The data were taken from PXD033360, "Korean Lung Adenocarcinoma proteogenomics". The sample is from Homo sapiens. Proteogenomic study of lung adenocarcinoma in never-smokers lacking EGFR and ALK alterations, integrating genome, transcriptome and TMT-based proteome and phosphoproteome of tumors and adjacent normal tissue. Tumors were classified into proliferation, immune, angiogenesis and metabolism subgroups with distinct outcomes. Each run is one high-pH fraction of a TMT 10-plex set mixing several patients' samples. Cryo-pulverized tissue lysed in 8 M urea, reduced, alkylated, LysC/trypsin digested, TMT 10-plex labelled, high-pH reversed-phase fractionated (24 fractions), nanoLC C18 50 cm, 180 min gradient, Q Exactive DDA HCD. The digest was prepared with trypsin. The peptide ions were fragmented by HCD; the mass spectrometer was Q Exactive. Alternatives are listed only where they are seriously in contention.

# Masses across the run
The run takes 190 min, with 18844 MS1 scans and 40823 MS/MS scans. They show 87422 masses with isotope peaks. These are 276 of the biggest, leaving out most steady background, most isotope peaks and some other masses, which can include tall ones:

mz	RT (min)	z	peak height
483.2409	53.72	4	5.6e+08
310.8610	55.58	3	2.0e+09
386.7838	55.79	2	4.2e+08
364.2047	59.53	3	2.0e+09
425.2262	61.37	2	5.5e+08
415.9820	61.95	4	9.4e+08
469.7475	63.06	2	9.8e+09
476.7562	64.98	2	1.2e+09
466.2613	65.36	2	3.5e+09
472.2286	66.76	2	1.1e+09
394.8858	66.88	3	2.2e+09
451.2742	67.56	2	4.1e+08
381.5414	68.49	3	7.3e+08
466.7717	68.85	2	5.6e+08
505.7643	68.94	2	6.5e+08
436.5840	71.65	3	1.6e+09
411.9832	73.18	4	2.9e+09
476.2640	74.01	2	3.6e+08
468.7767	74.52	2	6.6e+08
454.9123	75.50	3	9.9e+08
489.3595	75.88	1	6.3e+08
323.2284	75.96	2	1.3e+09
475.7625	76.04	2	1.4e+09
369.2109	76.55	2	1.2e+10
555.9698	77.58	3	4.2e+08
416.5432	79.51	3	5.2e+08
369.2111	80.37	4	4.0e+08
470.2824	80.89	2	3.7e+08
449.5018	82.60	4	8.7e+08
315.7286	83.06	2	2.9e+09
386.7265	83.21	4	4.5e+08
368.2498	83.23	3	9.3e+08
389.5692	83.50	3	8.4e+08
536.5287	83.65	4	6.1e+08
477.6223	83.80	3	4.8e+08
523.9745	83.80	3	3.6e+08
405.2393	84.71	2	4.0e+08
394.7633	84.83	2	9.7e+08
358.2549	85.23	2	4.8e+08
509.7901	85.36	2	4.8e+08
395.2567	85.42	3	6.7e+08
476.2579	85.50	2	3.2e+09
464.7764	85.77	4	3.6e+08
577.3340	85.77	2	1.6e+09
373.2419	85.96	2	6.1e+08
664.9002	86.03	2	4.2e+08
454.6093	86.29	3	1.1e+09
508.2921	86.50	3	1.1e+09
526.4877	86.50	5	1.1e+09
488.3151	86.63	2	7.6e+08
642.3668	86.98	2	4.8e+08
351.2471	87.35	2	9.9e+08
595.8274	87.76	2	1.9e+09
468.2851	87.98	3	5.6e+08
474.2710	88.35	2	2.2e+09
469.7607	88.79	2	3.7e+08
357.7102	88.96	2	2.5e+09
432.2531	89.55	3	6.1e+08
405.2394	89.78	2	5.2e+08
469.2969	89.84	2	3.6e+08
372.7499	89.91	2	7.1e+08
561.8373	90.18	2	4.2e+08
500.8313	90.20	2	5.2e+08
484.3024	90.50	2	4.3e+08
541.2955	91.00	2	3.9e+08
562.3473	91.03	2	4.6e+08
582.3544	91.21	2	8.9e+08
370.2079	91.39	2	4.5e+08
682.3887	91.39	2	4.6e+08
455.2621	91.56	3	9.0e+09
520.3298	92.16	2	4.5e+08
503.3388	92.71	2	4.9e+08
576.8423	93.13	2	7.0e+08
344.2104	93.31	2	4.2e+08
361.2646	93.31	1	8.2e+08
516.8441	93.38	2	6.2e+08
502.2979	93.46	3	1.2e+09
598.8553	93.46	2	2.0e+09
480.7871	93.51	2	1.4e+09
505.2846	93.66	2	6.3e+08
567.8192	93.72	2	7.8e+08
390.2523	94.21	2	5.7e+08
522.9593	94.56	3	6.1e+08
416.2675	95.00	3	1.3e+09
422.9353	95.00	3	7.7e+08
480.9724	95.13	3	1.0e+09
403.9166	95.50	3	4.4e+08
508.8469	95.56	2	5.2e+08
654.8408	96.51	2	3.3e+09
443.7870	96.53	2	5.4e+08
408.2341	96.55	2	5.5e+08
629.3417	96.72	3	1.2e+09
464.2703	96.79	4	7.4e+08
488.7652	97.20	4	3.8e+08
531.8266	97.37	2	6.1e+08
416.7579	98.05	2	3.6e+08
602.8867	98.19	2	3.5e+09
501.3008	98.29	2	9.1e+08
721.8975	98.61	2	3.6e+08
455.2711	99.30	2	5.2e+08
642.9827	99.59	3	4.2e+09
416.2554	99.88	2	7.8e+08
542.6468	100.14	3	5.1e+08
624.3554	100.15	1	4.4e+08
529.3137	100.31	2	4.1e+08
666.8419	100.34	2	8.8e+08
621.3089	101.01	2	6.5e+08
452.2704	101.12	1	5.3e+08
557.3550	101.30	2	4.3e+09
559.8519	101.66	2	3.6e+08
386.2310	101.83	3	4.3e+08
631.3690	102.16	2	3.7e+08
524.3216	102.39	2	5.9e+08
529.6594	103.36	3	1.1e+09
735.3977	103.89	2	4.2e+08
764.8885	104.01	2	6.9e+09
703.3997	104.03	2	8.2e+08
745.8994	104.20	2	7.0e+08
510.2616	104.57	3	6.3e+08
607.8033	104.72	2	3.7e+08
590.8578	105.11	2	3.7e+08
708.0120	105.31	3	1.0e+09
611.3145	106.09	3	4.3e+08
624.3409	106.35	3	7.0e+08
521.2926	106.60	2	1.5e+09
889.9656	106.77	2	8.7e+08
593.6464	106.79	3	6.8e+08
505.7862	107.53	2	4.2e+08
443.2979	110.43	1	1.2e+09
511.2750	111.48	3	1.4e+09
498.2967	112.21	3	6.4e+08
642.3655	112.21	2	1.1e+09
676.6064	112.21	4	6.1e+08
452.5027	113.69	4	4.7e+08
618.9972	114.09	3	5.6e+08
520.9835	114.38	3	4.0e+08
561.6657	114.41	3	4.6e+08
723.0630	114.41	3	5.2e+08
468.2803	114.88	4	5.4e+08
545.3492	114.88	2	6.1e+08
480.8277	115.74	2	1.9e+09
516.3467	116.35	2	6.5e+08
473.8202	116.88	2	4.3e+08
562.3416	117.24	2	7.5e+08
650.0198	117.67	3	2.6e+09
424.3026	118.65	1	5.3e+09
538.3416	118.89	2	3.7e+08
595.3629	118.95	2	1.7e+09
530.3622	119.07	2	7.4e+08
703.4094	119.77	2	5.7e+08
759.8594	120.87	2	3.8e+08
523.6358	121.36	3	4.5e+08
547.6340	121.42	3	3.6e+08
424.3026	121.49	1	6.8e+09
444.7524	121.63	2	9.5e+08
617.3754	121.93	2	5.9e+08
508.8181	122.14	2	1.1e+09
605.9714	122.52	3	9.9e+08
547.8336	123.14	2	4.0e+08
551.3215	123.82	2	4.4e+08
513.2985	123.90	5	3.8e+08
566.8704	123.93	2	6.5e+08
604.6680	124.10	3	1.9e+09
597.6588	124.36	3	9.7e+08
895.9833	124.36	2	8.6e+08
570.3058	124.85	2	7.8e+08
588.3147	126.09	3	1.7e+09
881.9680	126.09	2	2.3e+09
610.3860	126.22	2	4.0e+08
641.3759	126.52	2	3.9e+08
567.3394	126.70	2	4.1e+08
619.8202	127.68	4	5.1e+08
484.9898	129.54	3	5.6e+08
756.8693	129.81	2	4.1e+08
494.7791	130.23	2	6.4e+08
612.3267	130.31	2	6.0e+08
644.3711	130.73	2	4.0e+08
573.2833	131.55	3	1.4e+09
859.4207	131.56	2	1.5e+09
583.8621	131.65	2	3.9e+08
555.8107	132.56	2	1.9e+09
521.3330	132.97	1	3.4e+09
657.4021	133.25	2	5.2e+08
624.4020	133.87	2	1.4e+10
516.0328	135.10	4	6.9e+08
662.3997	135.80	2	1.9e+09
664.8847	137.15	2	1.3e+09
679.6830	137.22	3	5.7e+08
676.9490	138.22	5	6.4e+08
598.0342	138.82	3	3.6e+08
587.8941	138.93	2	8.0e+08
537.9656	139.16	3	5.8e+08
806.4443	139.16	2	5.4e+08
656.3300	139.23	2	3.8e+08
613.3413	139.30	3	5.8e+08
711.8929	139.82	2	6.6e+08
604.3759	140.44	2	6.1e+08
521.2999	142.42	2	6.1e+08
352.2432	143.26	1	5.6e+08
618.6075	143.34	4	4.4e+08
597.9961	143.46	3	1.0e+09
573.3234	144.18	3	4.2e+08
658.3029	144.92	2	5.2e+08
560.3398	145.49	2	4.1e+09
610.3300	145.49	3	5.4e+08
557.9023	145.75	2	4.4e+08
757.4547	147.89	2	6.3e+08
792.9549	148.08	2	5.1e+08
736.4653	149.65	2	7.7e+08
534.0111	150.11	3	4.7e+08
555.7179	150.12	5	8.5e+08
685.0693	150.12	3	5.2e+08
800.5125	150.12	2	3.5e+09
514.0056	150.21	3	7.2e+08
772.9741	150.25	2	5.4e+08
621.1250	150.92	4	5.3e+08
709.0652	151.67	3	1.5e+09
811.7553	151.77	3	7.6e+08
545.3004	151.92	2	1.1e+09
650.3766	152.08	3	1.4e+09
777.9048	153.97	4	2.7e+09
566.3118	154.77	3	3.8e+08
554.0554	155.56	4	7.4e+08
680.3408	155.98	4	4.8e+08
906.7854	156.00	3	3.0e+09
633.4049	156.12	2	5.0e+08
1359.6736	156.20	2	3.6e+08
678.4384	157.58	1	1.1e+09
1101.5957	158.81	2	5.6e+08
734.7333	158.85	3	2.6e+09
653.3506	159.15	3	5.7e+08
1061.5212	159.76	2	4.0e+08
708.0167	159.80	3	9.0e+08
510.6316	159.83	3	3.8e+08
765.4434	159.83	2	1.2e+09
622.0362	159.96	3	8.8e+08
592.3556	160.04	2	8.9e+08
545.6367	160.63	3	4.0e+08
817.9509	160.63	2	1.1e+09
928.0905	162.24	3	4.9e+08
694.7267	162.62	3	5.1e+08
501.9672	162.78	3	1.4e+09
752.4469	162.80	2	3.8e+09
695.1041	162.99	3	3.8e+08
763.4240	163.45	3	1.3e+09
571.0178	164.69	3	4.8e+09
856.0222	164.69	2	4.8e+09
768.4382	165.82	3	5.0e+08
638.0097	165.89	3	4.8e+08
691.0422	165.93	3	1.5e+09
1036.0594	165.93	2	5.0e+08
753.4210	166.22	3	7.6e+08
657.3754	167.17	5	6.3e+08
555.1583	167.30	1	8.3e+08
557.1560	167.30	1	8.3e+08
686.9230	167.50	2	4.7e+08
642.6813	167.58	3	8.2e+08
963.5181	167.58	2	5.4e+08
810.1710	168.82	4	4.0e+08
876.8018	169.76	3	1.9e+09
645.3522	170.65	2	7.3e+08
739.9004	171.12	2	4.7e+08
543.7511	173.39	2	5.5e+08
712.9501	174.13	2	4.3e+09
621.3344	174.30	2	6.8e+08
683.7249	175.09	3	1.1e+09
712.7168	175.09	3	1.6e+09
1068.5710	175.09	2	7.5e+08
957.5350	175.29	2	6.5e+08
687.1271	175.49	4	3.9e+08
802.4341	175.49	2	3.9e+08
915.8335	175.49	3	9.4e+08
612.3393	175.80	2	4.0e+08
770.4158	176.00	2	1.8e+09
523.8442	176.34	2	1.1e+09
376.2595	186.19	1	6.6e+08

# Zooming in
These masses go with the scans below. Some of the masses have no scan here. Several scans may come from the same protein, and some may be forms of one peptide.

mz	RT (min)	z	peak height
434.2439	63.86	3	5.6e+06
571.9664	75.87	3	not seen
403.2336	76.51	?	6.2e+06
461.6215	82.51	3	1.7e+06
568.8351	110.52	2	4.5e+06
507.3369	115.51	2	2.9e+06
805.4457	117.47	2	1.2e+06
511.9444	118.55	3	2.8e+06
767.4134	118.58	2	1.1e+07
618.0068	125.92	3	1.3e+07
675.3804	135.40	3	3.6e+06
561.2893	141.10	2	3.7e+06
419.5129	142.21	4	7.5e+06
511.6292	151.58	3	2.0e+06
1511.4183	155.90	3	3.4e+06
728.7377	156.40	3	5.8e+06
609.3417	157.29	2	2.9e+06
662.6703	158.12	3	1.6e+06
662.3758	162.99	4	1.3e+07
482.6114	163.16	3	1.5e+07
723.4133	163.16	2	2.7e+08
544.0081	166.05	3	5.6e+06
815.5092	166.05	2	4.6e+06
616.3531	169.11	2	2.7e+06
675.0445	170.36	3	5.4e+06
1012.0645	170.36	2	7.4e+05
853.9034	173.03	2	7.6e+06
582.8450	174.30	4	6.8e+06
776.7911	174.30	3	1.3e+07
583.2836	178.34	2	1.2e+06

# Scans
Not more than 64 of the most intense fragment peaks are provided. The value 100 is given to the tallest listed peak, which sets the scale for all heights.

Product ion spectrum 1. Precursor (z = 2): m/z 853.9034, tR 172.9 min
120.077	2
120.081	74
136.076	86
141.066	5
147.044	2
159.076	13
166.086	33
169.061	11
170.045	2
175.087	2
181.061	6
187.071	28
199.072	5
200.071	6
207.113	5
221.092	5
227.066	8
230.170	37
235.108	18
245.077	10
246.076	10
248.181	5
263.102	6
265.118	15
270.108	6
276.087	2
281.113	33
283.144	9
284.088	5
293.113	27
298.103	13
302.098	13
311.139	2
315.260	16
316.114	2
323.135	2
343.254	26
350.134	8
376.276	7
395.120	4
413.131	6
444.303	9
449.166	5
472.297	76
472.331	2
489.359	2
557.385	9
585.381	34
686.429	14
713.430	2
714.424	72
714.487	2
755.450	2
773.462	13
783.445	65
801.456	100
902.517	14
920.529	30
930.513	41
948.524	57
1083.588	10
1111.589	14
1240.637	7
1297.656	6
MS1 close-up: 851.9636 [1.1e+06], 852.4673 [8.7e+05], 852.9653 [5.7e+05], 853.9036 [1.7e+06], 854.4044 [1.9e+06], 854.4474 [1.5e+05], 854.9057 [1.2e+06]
Proposed peptide: (+229.16)-IEIESFYEGEDF (confidence 0.99)
Assignments:
imm(F) 120.081
imm(Y) 136.076
internal-EG-CO 159.076
y1 166.086
internal-EG-H2O 169.061
internal-EG 187.071
internal-SF-CO 207.113
internal-ED-H2O 227.066
intact tag 230.170
internal-SF 235.108
internal-ED 245.077
y2-H2O 263.102
internal-YE-CO 265.118
y2 281.113
internal-FY-CO 283.144
internal-GED-H2O 284.088
internal-YE 293.113
internal-EGE-H2O 298.103
internal-GED 302.098
internal-FY 311.139
a1 315.260
internal-EGE 316.114
b1 343.254
internal-YEG 350.134
a2 444.303
y4-H2O 449.166
b2 472.297
a3 557.385
b3 585.381
a4 686.429
b4 714.424
a5 773.462
b5-H2O 783.445
b5 801.456
a6 920.529
b6-H2O 930.513
b6 948.524
a7 1083.588
b7 1111.589
b8 1240.637
b9 1297.656

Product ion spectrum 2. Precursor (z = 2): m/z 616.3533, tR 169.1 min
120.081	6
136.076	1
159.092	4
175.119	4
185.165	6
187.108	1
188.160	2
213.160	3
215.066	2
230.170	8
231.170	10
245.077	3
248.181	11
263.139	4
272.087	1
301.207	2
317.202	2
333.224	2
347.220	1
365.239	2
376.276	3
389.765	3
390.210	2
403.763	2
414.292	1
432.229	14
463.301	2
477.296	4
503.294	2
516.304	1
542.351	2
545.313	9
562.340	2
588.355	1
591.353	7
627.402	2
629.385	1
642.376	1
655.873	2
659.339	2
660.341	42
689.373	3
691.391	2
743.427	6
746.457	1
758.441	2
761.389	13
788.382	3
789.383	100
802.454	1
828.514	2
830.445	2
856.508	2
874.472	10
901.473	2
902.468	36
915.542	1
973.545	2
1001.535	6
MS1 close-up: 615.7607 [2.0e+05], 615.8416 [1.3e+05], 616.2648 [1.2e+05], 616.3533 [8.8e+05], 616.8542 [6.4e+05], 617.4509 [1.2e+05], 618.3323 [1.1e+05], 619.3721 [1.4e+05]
Proposed peptide: (+229.16)-SDIDEIVLV (confidence 0.99)
Assignments:
y2-H2O 213.160
intact tag 230.170
y2 231.170
internal-DE 245.077
b1 317.202
b2 432.229
b3 545.313
b4 660.341
a5 761.389
b5 789.383
a6 874.472
b6 902.468
a7 973.545
b7 1001.535

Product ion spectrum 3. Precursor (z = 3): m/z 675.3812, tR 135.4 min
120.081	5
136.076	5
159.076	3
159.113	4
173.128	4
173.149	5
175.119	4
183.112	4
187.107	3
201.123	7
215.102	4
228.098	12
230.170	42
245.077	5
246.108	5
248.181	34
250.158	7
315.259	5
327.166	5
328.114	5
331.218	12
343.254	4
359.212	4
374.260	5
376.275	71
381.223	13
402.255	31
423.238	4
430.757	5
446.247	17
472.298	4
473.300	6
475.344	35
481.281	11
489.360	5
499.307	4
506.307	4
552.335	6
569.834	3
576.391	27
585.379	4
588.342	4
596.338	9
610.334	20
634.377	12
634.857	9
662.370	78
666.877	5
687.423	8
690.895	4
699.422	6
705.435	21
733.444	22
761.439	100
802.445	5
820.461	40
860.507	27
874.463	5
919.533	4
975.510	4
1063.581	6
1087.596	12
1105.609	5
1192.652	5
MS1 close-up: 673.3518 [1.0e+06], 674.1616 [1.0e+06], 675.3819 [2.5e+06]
Proposed peptide: (+229.16)-TAPYVVTGSVDQ(+0.98)TVK(+229.16) (confidence 0.99)
Assignments:
imm(Y) 136.076
internal-TG 159.076
internal-SV-CO 159.113
internal-VT-CO 173.128
internal-VT-H2O 183.112
internal-SV 187.107
internal-VT 201.123
internal-VD 215.102
internal-TGS-H2O 228.098
intact tag 230.170
internal-DQ(+0.98) 245.077
internal-TGS 246.108
b1 331.218
a2 374.260
y1 376.275
b2 402.255
y2 475.344
b3 499.307
y3 576.391
a4 634.377
b4 662.370
y4-H2O 687.423
y4 705.435
a5 733.444
b5 761.439
y5-H2O 802.445
y5 820.461
b6 860.507
y6 919.533
y8 1063.581
b9-H2O 1087.596
b9 1105.609

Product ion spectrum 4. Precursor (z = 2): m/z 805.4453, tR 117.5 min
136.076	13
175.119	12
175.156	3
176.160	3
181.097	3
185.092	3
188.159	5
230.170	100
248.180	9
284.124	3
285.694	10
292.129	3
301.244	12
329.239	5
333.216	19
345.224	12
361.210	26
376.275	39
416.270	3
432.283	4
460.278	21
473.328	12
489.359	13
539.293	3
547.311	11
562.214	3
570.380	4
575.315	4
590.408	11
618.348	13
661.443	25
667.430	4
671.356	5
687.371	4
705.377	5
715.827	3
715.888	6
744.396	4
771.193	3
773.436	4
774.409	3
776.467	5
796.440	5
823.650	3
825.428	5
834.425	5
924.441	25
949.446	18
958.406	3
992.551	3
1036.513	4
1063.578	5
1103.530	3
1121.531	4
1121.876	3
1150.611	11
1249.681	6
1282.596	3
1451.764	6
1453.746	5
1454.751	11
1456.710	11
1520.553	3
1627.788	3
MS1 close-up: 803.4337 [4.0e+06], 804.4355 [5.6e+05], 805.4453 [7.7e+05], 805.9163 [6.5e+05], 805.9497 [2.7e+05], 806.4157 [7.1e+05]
Proposed peptide: (+229.16)-MVSASEDATIK(+229.16) (confidence 0.99)
Assignments:
intact tag 230.170
a1 333.216
b1 361.210
y1 376.275
a2 432.283
b2 460.278
y2 489.359
b3 547.311
y3 590.408
b4 618.348
y4 661.443
b5-H2O 687.371
b5 705.377
y5 776.467
precursor-H2O²⁺ 796.440
b6 834.425
b7 949.446
y7 992.551
y8 1063.578
b9-H2O 1103.530
b9 1121.531
y9 1150.611
y10 1249.681

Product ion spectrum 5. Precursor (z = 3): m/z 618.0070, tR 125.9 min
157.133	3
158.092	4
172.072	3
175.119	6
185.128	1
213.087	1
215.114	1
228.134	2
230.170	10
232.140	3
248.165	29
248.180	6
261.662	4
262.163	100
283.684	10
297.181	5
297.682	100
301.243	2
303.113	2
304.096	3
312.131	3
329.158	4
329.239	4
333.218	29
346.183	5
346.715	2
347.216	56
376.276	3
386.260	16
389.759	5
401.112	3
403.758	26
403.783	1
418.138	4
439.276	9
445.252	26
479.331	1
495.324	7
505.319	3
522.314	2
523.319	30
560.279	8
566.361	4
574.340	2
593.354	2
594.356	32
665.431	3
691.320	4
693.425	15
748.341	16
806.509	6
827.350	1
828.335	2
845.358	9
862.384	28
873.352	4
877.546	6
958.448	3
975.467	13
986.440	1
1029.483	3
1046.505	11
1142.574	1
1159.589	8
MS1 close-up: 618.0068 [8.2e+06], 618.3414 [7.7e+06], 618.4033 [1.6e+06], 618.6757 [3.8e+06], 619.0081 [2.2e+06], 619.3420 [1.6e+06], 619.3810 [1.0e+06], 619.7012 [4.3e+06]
Proposed peptide: (+229.16)-VGHAVLAINGMDVNGR (confidence 0.99)
Assignments:
internal-LA-CO 157.133
y1-NH3 158.092
internal-NG 172.072
y1 175.119
internal-LA 185.128
y2-NH3 215.114
internal-IN 228.134
intact tag 230.170
y2 232.140
b3²⁺ 262.163
b4²⁺ 297.682
a1 301.243
internal-NGM 303.113
internal-GMD 304.096
y3-NH3 329.158
b1 329.239
y3 346.183
b5²⁺ 347.216
b2 386.260
b6²⁺ 403.758
internal-NGMD 418.138
b7²⁺ 439.276
y4 445.252
a3 495.324
b3 523.319
y5 560.279
a4 566.361
b4 594.356
a5 665.431
y6 691.320
b5 693.425
y7 748.341
b6 806.509
y8-NH3 845.358
y8 862.384
b7 877.546
y9-NH3 958.448
y9 975.467
y10-NH3 1029.483
y10 1046.505
y11 1159.589

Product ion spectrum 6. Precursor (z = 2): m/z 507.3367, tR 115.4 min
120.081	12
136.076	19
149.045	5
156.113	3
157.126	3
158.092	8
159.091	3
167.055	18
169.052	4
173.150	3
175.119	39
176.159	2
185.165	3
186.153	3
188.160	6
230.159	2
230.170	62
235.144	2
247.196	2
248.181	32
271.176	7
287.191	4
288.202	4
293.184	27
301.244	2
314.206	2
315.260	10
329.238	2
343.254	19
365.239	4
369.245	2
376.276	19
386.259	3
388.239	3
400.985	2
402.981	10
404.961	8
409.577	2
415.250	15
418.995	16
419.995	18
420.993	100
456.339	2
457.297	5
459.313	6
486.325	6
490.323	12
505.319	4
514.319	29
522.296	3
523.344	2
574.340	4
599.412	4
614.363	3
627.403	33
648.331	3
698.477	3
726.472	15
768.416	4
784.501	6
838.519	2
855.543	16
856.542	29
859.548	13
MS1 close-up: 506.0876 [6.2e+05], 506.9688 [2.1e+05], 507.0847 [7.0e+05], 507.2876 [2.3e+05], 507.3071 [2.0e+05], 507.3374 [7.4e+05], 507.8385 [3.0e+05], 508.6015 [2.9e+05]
Proposed peptide: (+229.16)-GQVLVLR (confidence 0.98)
Assignments:
y1-NH3 158.092
y1 175.119
intact tag 230.170
y2-NH3 271.176
b1 287.191
y2 288.202
b2 415.250
a3 486.325
b3 514.319
a4 599.412
b4 627.403
a5 698.477
b5 726.472

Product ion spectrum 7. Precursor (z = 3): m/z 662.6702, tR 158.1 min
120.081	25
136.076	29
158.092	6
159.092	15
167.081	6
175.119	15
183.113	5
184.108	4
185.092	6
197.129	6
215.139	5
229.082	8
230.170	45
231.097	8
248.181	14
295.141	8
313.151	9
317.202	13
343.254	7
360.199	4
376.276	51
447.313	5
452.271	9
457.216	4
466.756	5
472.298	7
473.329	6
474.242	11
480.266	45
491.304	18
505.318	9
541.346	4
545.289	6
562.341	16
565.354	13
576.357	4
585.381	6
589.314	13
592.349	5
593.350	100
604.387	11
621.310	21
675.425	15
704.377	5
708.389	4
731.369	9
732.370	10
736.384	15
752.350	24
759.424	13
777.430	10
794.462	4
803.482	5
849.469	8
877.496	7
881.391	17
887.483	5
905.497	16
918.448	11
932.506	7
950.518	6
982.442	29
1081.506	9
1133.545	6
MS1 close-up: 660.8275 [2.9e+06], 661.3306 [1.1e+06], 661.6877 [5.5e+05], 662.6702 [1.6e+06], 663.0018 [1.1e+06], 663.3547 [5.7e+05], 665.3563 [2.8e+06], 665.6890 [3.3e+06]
Proposed peptide: (+229.16)-SYLPSQVTEMFNQGR (confidence 0.99)
Assignments:
imm(F) 120.081
imm(Y) 136.076
y1-NH3 158.092
internal-PS-H2O 167.081
y1 175.119
internal-PS 185.092
intact tag 230.170
internal-TE 231.097
internal-PSQ-H2O 295.141
internal-PSQ 313.151
b1 317.202
y3 360.199
a2 452.271
y4-NH3 457.216
y4 474.242
b2 480.266
a3 565.354
b3 593.350
y5 621.310
y6 752.350
b5-H2O 759.424
b5 777.430
a6 877.496
y7 881.391
b6-H2O 887.483
b6 905.497
y8 982.442
y9 1081.506

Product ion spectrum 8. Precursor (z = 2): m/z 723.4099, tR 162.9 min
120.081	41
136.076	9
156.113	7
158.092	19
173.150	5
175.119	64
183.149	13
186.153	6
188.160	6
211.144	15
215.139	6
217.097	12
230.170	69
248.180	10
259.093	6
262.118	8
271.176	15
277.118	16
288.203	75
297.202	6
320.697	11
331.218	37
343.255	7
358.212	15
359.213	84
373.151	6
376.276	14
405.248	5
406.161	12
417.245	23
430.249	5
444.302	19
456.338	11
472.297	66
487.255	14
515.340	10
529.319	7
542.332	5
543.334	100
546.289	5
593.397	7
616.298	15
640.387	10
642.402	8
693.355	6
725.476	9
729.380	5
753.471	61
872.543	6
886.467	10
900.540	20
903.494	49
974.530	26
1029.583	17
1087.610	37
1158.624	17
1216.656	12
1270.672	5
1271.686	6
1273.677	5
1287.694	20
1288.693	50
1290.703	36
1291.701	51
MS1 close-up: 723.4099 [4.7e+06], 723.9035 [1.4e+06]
Proposed peptide: (+229.16)-ELAPLFEELR (confidence 0.90)
Assignments:
imm(F) 120.081
y1-NH3 158.092
y1 175.119
internal-PL-CO 183.149
internal-PL 211.144
intact tag 230.170
internal-EE 259.093
y2-NH3 271.176
internal-FE 277.118
y2 288.203
a1 331.218
internal-PLF 358.212
b1 359.213
internal-FEE 406.161
y3 417.245
a2 444.302
b2 472.297
internal-PLFE 487.255
a3 515.340
b3 543.334
y4 546.289
internal-PLFEE 616.298
b4 640.387
y5 693.355
a5 725.476
internal-PLFEEL 729.380
b5 753.471
a6 872.543
y7-NH3 886.467
b6 900.540
y7 903.494
y8 974.530
b7 1029.583
y9 1087.610
b8 1158.624

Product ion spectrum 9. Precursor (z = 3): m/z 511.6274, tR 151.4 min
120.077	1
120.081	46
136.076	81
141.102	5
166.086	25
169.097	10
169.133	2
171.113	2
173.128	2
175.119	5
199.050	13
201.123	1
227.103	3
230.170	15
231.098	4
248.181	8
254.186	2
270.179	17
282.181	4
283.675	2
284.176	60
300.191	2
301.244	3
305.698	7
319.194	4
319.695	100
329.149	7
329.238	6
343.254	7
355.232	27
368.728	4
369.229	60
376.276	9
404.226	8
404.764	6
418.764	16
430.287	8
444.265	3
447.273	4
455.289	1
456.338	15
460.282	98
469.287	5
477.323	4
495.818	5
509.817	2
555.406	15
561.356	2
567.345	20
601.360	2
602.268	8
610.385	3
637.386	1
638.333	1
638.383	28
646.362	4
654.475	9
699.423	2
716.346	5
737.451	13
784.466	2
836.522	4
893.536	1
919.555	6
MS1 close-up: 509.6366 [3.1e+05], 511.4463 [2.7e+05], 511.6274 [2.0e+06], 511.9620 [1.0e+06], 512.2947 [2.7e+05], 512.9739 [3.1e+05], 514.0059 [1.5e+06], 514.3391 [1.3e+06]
Proposed peptide: (+229.16)-VTHAVVTVPAYF (confidence 0.99)
Assignments:
imm(F) 120.081
imm(Y) 136.076
internal-PA-CO 141.102
y1 166.086
internal-PA 169.097
internal-AV 171.113
internal-VT-CO 173.128
internal-VT 201.123
intact tag 230.170
internal-VVT-H2O 282.181
b3²⁺ 284.176
internal-VVT 300.191
a1 301.244
b4²⁺ 319.695
y2 329.149
b1 329.238
b5²⁺ 369.229
b6²⁺ 418.764
b2 430.287
b7-H2O²⁺ 460.282
b7²⁺ 469.287
b8-H2O²⁺ 509.817
b3 567.345
a4 610.385
b4 638.383
b5 737.451
b6 836.522
b7-H2O 919.555

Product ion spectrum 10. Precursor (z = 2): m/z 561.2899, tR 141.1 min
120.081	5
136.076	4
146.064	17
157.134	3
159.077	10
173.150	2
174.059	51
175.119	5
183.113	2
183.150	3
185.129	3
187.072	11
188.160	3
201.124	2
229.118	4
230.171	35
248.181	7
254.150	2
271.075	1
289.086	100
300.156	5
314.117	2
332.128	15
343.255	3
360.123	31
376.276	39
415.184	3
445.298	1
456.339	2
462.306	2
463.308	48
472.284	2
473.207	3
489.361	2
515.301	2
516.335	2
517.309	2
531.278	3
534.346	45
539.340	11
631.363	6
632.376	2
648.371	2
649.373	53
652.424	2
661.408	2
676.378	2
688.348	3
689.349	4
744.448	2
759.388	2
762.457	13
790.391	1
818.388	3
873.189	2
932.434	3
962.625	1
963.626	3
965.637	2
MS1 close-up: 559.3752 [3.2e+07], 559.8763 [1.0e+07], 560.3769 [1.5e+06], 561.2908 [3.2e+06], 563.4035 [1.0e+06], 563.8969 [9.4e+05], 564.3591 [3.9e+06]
Proposed peptide: (+42.01)-MDALDASK(+229.16) (confidence 0.99)
Assignments:
a1 146.064
internal-AL-CO 157.134
internal-AS 159.077
b1 174.059
internal-AL 185.129
internal-DA 187.072
internal-LD-CO 201.124
internal-LD 229.118
intact tag 230.171
b2-H2O 271.075
b2 289.086
internal-DAL 300.156
a3 332.128
b3 360.123
y1 376.276
internal-DALD 415.184
y2-H2O 445.298
y2 463.308
b4 473.207
y3-H2O 516.335
y3 534.346
y4-H2O 631.363
y4 649.373
y5-H2O 744.448
y5 762.457

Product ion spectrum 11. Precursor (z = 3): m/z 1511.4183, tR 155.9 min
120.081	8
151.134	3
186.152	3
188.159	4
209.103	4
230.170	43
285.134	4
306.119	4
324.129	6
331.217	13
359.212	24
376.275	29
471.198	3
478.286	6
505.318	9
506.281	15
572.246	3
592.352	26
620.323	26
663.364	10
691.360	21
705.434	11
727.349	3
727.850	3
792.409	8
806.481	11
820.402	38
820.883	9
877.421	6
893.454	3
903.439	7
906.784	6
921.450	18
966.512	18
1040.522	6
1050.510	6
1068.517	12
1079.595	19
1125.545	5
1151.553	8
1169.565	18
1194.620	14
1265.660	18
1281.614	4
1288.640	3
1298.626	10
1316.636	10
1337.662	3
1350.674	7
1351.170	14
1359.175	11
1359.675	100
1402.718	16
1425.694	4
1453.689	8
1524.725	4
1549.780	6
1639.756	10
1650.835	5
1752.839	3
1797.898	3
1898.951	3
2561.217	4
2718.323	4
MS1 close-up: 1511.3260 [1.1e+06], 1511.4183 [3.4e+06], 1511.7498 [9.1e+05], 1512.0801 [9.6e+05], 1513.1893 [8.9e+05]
Proposed peptide: no peptide assigned

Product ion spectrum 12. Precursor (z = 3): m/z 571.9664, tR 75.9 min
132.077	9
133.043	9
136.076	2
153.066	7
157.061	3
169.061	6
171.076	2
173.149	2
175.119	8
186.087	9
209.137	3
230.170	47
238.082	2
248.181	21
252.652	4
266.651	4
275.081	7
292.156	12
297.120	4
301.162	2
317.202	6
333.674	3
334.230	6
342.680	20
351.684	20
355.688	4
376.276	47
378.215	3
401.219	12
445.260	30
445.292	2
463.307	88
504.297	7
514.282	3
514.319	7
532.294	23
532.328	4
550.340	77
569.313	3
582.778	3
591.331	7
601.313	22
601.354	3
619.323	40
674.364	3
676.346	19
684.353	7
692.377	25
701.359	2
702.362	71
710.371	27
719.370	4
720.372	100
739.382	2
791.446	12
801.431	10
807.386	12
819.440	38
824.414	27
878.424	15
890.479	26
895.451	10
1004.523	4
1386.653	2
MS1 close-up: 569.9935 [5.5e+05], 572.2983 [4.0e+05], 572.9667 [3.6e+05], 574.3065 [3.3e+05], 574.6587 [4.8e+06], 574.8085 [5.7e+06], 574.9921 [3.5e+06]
Proposed peptide: (+229.16)-SQSSTVANC(+57.02)SSK(+229.16) (confidence 0.99)
Assignments:
imm(C(cam)) 133.043
internal-AN 186.087
intact tag 230.170
internal-NC(+57.02) 275.081
b1 317.202
y4²⁺ 355.688
y1 376.276
b2 445.260
y2-H2O 445.292
y2 463.307
a3 504.297
b3-H2O 514.282
b3 532.294
y3-H2O 532.328
y3 550.340
a4 591.331
b4-H2O 601.313
b4 619.323
a5 692.377
b5-H2O 702.362
y4 710.371
b5 720.372
a6 791.446
b6-H2O 801.431
y5-NH3 807.386
b6 819.440
y5 824.414
y6-NH3 878.424
b7 890.479
y6 895.451
b8 1004.523

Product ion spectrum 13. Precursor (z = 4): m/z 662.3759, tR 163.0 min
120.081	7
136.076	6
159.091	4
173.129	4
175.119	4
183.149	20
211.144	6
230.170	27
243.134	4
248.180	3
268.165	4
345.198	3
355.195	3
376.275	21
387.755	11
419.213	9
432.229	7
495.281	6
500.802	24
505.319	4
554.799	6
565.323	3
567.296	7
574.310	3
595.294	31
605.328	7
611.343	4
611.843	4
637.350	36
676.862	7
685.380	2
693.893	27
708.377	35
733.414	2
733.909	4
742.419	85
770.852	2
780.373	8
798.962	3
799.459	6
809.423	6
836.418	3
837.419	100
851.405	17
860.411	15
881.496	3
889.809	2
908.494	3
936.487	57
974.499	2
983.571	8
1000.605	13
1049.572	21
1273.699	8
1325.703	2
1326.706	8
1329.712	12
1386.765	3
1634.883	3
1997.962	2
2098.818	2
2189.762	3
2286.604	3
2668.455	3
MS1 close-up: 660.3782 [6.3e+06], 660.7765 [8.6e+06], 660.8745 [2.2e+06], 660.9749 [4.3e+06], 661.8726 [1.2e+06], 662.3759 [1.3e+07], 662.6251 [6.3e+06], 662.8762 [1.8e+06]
Proposed peptide: (+229.16)-DSYIEVLLPLGSEPELREK(+229.16) selected as M+1 (confidence 0.99)
Assignments:
imm(Y) 136.076
internal-LP-CO 183.149
internal-LP 211.144
intact tag 230.170
internal-IE 243.134
internal-PLG 268.165
b1 345.198
internal-PLGS 355.195
y1 376.275
y4²⁺ 387.755
b2 432.229
y11³⁺ 495.281
y6²⁺ 500.802
y2 505.319
y7²⁺ 565.323
a3 567.296
b3 595.294
y9²⁺ 637.350
y10-NH3²⁺ 685.380
y10²⁺ 693.893
b4 708.377
y11-H2O²⁺ 733.414
y11-NH3²⁺ 733.909
y11²⁺ 742.419
y12²⁺ 798.962
y12²⁺ isotope 799.459
a5 809.423
b5 837.419
a6 908.494
b6 936.487
y6-NH3 983.571
y6 1000.605
b7 1049.572
y9 1273.699

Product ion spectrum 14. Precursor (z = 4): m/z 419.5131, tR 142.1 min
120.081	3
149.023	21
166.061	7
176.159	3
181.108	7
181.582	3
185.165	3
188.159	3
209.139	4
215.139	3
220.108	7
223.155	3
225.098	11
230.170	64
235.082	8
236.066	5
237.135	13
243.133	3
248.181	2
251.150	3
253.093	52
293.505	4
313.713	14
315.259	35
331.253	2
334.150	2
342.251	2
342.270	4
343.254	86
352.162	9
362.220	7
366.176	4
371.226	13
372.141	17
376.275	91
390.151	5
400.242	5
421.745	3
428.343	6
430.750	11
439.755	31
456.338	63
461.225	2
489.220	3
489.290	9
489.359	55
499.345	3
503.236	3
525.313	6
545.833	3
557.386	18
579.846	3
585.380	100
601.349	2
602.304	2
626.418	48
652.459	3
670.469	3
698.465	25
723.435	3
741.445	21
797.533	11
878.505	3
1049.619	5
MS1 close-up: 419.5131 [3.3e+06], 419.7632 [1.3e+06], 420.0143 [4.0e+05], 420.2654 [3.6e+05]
Proposed peptide: (+229.16)-ILELVHDHLK(+229.16) (confidence 0.99)
Assignments:
internal-VH-CO 209.139
internal-LE-CO 215.139
internal-HL-CO 223.155
internal-HD-CO 225.098
intact tag 230.170
internal-VH 237.135
internal-LE 243.133
internal-HL 251.150
internal-HD 253.093
y5³⁺ 293.505
y3²⁺ 313.713
a1 315.259
b1 343.254
internal-VHD 352.162
y4-H2O²⁺ 362.220
internal-DHL 366.176
y4²⁺ 371.226
y1 376.275
internal-HDH 390.151
a2 428.343
y5-H2O²⁺ 430.750
y5²⁺ 439.755
b2 456.338
internal-VHDH 489.220
y6²⁺ 489.290
y2 489.359
internal-HDHL 503.236
b7²⁺ 525.313
y7²⁺ 545.833
a3 557.386
b3 585.380
y8-H2O²⁺ 601.349
y3 626.418
a4 670.469
b4 698.465
y4-H2O 723.435
y4 741.445
b5 797.533
y5 878.505
b7 1049.619

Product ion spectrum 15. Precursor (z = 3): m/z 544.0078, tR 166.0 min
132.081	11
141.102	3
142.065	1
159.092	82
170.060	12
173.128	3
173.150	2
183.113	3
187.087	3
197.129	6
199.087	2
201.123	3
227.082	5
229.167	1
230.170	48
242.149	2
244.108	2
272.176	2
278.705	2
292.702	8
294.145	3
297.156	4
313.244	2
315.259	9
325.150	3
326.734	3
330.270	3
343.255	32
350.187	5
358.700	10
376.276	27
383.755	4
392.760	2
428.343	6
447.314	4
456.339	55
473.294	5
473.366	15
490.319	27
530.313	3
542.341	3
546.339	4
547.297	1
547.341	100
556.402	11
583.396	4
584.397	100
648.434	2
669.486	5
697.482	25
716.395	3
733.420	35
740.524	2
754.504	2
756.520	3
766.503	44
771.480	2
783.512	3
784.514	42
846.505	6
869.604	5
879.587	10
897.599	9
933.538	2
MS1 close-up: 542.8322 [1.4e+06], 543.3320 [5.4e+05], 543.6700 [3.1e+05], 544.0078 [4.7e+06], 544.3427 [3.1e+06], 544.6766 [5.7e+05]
Proposed peptide: (+229.16)-LLQISLWGNK(+229.16) (confidence 0.99)
Assignments:
imm(W) 159.092
internal-IS-CO 173.128
internal-IS-H2O 183.113
internal-IS 201.123
intact tag 230.170
internal-LQ 242.149
internal-WG 244.108
a1 315.259
b1 343.255
y4-NH3²⁺ 358.700
y1 376.276
a2 428.343
b2 456.339
y2-NH3 473.294
y2 490.319
y3-NH3 530.313
y3 547.341
a3 556.402
b3 584.397
a4 669.486
b4 697.482
y4-NH3 716.395
y4 733.420
a5 756.520
b5-H2O 766.503
b5 784.514
y5 846.505
a6 869.604
b6-H2O 879.587
b6 897.599
y6 933.538

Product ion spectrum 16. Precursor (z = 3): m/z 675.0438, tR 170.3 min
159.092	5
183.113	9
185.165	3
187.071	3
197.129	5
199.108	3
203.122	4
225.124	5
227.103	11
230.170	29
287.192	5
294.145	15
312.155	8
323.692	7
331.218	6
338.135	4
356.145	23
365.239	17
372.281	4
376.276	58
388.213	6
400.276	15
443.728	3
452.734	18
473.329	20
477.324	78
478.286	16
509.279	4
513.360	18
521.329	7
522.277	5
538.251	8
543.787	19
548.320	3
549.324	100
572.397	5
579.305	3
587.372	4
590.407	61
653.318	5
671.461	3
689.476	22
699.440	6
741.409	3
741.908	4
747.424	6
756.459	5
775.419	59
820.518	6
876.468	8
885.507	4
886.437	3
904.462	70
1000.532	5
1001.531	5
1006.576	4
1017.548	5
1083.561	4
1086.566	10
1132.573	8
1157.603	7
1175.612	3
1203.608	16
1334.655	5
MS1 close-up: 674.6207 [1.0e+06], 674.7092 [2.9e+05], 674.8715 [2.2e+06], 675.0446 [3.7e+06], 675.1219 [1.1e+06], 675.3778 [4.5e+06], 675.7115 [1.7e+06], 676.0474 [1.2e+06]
Proposed peptide: (+229.16)-TFAPEEIS(+27.99)AMVLTK(+229.16) (confidence 0.90)
Assignments:
internal-S(+27.99)A 187.071
internal-PE-CO 199.108
internal-PE 227.103
intact tag 230.170
y3-NH3²⁺ 287.192
b1 331.218
internal-PEE-H2O 338.135
internal-PEE 356.145
y1 376.276
y2 477.324
b2 478.286
a3 521.329
b3 549.324
y3-H2O 572.397
y3 590.407
y4-H2O 671.461
y4 689.476
a5 747.424
b5 775.419
y5 820.518
a6 876.468
b6 904.462
y7 1006.576
b7 1017.548
b8 1132.573
a9 1175.612
b9 1203.608
b10 1334.655

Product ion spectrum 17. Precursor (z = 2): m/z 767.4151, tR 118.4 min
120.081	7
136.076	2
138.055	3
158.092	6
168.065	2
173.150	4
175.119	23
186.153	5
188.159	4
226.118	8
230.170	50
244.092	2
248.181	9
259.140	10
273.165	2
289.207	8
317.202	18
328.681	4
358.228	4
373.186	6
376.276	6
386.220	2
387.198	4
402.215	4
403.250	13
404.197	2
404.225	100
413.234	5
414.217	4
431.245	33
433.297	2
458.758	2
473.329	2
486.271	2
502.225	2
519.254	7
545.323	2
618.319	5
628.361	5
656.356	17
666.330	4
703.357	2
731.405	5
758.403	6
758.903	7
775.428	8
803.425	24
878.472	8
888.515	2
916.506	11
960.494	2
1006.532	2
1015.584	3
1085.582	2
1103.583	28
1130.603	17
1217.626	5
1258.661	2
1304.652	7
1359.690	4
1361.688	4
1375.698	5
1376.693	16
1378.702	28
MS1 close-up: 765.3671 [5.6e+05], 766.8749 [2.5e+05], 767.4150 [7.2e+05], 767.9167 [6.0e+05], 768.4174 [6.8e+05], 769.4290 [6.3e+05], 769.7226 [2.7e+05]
Proposed peptide: (+229.16)-SNPQFIVDGATR (confidence 0.99)
Assignments:
imm(F) 120.081
y1-NH3 158.092
y1 175.119
internal-PQ 226.118
intact tag 230.170
internal-DGA 244.092
y2-NH3 259.140
a1 289.207
b1 317.202
internal-PQF 373.186
y4-NH3 387.198
a2 403.250
y4 404.225
b2-H2O 413.234
b2-NH3 414.217
b2 431.245
internal-PQFI 486.271
y5-NH3 502.225
y5 519.254
y6 618.319
a4 628.361
b4 656.356
y7 731.405
precursor-H2O²⁺ 758.403
precursor-NH3²⁺ 758.903
a5 775.428
b5 803.425
y8 878.472
a6 888.515
b6 916.506
y9 1006.532
b7 1015.584
y10-H2O 1085.582
y10 1103.583
b8 1130.603
y11 1217.626
b10 1258.661

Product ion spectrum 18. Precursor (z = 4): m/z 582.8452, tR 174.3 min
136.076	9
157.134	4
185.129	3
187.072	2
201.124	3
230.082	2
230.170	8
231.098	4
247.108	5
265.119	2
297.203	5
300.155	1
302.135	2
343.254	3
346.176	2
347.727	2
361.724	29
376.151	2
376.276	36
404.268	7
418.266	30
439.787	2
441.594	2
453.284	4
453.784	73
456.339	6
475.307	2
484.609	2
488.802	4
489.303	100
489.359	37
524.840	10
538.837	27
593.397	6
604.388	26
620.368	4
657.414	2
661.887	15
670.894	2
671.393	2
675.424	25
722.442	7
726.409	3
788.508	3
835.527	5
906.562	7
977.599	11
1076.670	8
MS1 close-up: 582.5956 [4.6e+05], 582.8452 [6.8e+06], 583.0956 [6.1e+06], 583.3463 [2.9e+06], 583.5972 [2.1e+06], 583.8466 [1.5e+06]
Proposed peptide: (+229.16)-LIHELAAVYTEAIADIK(+229.16) (confidence 0.99)
Assignments:
imm(Y) 136.076
internal-LA-CO 157.134
internal-LA 185.129
internal-AD 187.072
intact tag 230.170
internal-TE 231.098
internal-YT-H2O 247.108
internal-YT 265.119
b3²⁺ 297.203
internal-IAD 300.155
internal-TEA 302.135
b1 343.254
b4²⁺ 361.724
y1 376.276
b5²⁺ 418.266
b6²⁺ 453.784
b2 456.339
b7²⁺ 489.303
y2 489.359
b8²⁺ 538.837
b3 593.397
y3 604.388
b9²⁺ 620.368
y4-H2O 657.414
b10-H2O²⁺ 661.887
b10²⁺ 670.894
b10²⁺ isotope 671.393
y4 675.424
b4 722.442
b11-H2O²⁺ 726.409
y5 788.508
b5 835.527
b6 906.562
b7 977.599
b8 1076.670

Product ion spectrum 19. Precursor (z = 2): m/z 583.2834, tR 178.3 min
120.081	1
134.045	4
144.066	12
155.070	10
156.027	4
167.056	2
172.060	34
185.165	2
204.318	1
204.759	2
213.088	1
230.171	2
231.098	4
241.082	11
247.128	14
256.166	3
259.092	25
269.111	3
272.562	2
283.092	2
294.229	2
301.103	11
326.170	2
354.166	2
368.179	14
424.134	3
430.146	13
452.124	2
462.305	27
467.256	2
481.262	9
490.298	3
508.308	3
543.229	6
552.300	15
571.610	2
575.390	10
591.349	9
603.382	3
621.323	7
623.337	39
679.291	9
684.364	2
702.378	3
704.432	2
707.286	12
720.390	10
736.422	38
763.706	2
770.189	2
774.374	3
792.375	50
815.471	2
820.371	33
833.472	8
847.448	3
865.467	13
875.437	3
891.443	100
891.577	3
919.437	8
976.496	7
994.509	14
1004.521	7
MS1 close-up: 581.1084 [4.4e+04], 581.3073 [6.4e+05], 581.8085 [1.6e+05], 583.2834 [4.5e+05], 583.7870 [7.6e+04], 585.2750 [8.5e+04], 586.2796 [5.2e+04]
Proposed peptide: unassigned

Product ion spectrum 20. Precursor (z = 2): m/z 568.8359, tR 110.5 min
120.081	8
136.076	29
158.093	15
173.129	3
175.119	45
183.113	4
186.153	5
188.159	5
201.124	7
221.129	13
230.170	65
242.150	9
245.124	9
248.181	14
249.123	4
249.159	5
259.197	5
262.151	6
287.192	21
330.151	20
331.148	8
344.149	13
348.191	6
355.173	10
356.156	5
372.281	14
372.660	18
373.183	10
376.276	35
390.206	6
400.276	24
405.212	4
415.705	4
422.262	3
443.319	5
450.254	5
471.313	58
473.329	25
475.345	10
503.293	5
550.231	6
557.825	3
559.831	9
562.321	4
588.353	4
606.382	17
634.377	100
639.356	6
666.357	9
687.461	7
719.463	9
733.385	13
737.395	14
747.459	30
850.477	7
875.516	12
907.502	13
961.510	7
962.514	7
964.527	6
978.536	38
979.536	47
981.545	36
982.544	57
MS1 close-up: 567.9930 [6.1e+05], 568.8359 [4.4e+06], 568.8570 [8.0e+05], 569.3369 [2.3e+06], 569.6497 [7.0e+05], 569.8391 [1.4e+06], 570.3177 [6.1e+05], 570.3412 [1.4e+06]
Proposed peptide: (+229.16)-GLAYIQSR (confidence 0.99)
Assignments:
imm(Y) 136.076
y1-NH3 158.093
y1 175.119
intact tag 230.170
internal-IQ 242.150
y2-NH3 245.124
a1 259.197
y2 262.151
b1 287.192
internal-LAY 348.191
a2 372.281
y3-NH3 373.183
y3 390.206
b2 400.276
internal-YIQ 405.212
a3 443.319
b3 471.313
y4 503.293
precursor-H2O²⁺ 559.831
a4 606.382
b4 634.377
y5 666.357
a5 719.463
y6 737.395
b5 747.459
y7 850.477
b6 875.516

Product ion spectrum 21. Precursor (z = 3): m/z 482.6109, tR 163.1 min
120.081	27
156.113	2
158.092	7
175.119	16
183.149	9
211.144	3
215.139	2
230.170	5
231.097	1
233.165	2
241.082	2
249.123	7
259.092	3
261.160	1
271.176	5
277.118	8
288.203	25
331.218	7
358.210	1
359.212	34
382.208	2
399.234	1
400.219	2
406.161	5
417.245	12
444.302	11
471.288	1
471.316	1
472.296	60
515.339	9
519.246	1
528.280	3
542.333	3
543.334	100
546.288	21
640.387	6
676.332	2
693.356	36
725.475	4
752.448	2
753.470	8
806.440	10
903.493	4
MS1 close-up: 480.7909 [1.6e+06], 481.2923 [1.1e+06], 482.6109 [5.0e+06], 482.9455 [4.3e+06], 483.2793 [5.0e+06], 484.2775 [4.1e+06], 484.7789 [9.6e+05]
The same neutral mass as scan 8, at another charge and at about the same time. Shared peaks include that scan's b4, b5, y1, y2, y3, y4, y5 and y7.
Proposed peptide: (+229.16)-ELAPLFEELR (confidence 0.99)
Assignments:
imm(F) 120.081
y1-NH3 158.092
y1 175.119
internal-PL-CO 183.149
internal-PL 211.144
intact tag 230.170
internal-EE-CO 231.097
internal-LF-CO 233.165
internal-EE-H2O 241.082
internal-FE-CO 249.123
internal-EE 259.092
internal-LF 261.160
y2-NH3 271.176
internal-FE 277.118
y2 288.203
a1 331.218
internal-PLF 358.210
b1 359.212
y3-H2O 399.234
y3-NH3 400.219
internal-FEE 406.161
y3 417.245
a2 444.302
b2 472.296
a3 515.339
internal-LFEE 519.246
y4-H2O 528.280
b3 543.334
y4 546.288
b4 640.387
y5-NH3 676.332
y5 693.356
a5 725.475
b5 753.470
y6 806.440
y7 903.493

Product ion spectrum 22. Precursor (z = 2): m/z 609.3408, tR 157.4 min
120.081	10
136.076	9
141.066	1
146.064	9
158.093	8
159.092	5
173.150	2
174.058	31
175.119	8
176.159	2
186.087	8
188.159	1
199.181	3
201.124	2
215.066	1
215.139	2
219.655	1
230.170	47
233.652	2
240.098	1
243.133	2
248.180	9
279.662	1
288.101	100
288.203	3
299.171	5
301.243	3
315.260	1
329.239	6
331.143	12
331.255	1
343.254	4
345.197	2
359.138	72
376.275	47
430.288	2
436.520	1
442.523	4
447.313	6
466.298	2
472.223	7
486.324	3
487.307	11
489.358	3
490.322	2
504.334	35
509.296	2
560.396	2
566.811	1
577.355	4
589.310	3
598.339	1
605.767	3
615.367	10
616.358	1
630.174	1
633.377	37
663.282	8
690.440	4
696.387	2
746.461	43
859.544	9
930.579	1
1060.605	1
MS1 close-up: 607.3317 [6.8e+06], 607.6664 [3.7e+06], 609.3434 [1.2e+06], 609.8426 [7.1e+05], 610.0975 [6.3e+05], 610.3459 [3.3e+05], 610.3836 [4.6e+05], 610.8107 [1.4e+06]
Proposed peptide: (+42.01)-MNALLEQK(+229.16) (confidence 0.99)
Assignments:
a1 146.064
internal-NA-CO 158.093
b1 174.058
internal-NA 186.087
internal-LE-CO 215.139
intact tag 230.170
internal-LE 243.133
b2 288.101
internal-NAL 299.171
a3 331.143
b3 359.138
y1 376.275
b4 472.223
y2-H2O 486.324
y2-NH3 487.307
y2 504.334
y3-H2O 615.367
y3 633.377
y4 746.461
y5 859.544
y6 930.579

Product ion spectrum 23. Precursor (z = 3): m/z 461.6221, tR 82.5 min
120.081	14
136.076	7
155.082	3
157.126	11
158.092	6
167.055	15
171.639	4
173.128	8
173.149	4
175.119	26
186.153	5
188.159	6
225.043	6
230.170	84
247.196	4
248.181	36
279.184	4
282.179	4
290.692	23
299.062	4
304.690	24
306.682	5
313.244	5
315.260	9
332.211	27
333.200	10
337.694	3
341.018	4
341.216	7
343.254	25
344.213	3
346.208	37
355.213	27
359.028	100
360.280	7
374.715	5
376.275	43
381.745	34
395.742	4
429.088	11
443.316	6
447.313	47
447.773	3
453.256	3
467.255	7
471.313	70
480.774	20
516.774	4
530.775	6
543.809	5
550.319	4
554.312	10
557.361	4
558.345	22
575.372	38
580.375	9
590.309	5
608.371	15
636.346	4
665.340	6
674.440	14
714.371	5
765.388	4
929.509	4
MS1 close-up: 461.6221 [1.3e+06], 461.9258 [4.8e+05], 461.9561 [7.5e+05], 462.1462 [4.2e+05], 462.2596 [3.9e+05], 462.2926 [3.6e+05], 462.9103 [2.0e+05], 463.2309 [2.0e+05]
Proposed peptide: (+229.16)-LQHTVQAK(+229.16) (confidence 0.99)
Assignments:
intact tag 230.170
b3²⁺ 304.690
a1 315.260
b1 343.254
b4-H2O²⁺ 346.208
b4²⁺ 355.213
y1 376.275
b5-H2O²⁺ 395.742
a2 443.316
y2 447.313
y6-H2O²⁺ 447.773
b2 471.313
y3-H2O 557.361
y3-NH3 558.345
y3 575.372
a3 580.375
b3 608.371
y4 674.440

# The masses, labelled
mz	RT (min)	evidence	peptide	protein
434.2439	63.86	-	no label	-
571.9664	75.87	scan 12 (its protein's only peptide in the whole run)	(+229.16)-SQSSTVANC(+57.02)SSK(+229.16)	SH3RF1 (rests on one peptide)
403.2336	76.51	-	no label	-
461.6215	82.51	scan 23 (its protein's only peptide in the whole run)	(+229.16)-LQHTVQAK(+229.16)	PLEKHG1 (rests on one peptide)
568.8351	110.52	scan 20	(+229.16)-GLAYIQSR	TBC1D23
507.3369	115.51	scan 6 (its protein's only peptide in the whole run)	(+229.16)-GQVLVLR	AOC1 (rests on one peptide)
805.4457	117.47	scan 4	(+229.16)-MVSASEDATIK(+229.16)	PAFAH1B1
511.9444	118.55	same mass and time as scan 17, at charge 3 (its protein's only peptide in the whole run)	(+229.16)-SNPQFIVDGATR	CAPN1 (rests on one peptide)
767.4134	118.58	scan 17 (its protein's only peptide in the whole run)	(+229.16)-SNPQFIVDGATR	CAPN1 (rests on one peptide)
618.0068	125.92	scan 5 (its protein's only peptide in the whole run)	(+229.16)-VGHAVLAINGMDVNGR	TRAPPC4 (rests on one peptide)
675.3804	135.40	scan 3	(+229.16)-TAPYVVTGSVDQ(+0.98)TVK(+229.16)	PAFAH1B1
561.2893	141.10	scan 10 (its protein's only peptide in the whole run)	(+42.01)-MDALDASK(+229.16)	UBA7 (rests on one peptide)
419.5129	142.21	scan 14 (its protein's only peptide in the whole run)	(+229.16)-ILELVHDHLK(+229.16)	STAT2 (rests on one peptide)
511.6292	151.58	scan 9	(+229.16)-VTHAVVTVPAYF	HSPA5
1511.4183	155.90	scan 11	no label	-
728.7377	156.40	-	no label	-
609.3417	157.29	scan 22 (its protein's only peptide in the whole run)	(+42.01)-MNALLEQK(+229.16)	ANKRD40 (rests on one peptide)
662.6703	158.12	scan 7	(+229.16)-SYLPSQVTEMFNQGR	WIPI2
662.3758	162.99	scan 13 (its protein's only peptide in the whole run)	(+229.16)-DSYIEVLLPLGSEPELREK(+229.16) selected as M+1	ACOT9 (rests on one peptide)
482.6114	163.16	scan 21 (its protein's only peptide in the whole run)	(+229.16)-ELAPLFEELR	LAMTOR3 (rests on one peptide)
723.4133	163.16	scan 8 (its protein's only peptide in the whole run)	(+229.16)-ELAPLFEELR	LAMTOR3 (rests on one peptide)
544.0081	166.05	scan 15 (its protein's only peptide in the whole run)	(+229.16)-LLQISLWGNK(+229.16)	ARMT1 (rests on one peptide)
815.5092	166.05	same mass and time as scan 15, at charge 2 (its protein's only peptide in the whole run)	(+229.16)-LLQISLWGNK(+229.16)	ARMT1 (rests on one peptide)
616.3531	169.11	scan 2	(+229.16)-SDIDEIVLV	HSPA5
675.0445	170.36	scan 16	(+229.16)-TFAPEEIS(+27.99)AMVLTK(+229.16)	HSPA5
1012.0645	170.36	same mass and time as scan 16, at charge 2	(+229.16)-TFAPEEIS(+27.99)AMVLTK(+229.16)	HSPA5
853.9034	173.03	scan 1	(+229.16)-IEIESFYEGEDF	HSPA5
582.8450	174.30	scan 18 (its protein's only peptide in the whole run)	(+229.16)-LIHELAAVYTEAIADIK(+229.16)	SYMPK (rests on one peptide)
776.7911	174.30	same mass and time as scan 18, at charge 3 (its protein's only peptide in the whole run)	(+229.16)-LIHELAAVYTEAIADIK(+229.16)	SYMPK (rests on one peptide)
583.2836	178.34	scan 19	no label	-

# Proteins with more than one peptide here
- Scans 1, 2, 9 and 16: 4 peptides of Endoplasmic reticulum chaperone BiP (HSPA5, P11021). These scans cover residues 139-152, 165-176, 307-318 and 354-362 of its 654 residues.
- Scans 3 and 4: 2 peptides of Platelet-activating factor acetylhydrolase IB subunit beta (PAFAH1B1, P43034). These scans cover residues 123-133 and 391-405 of its 410 residues.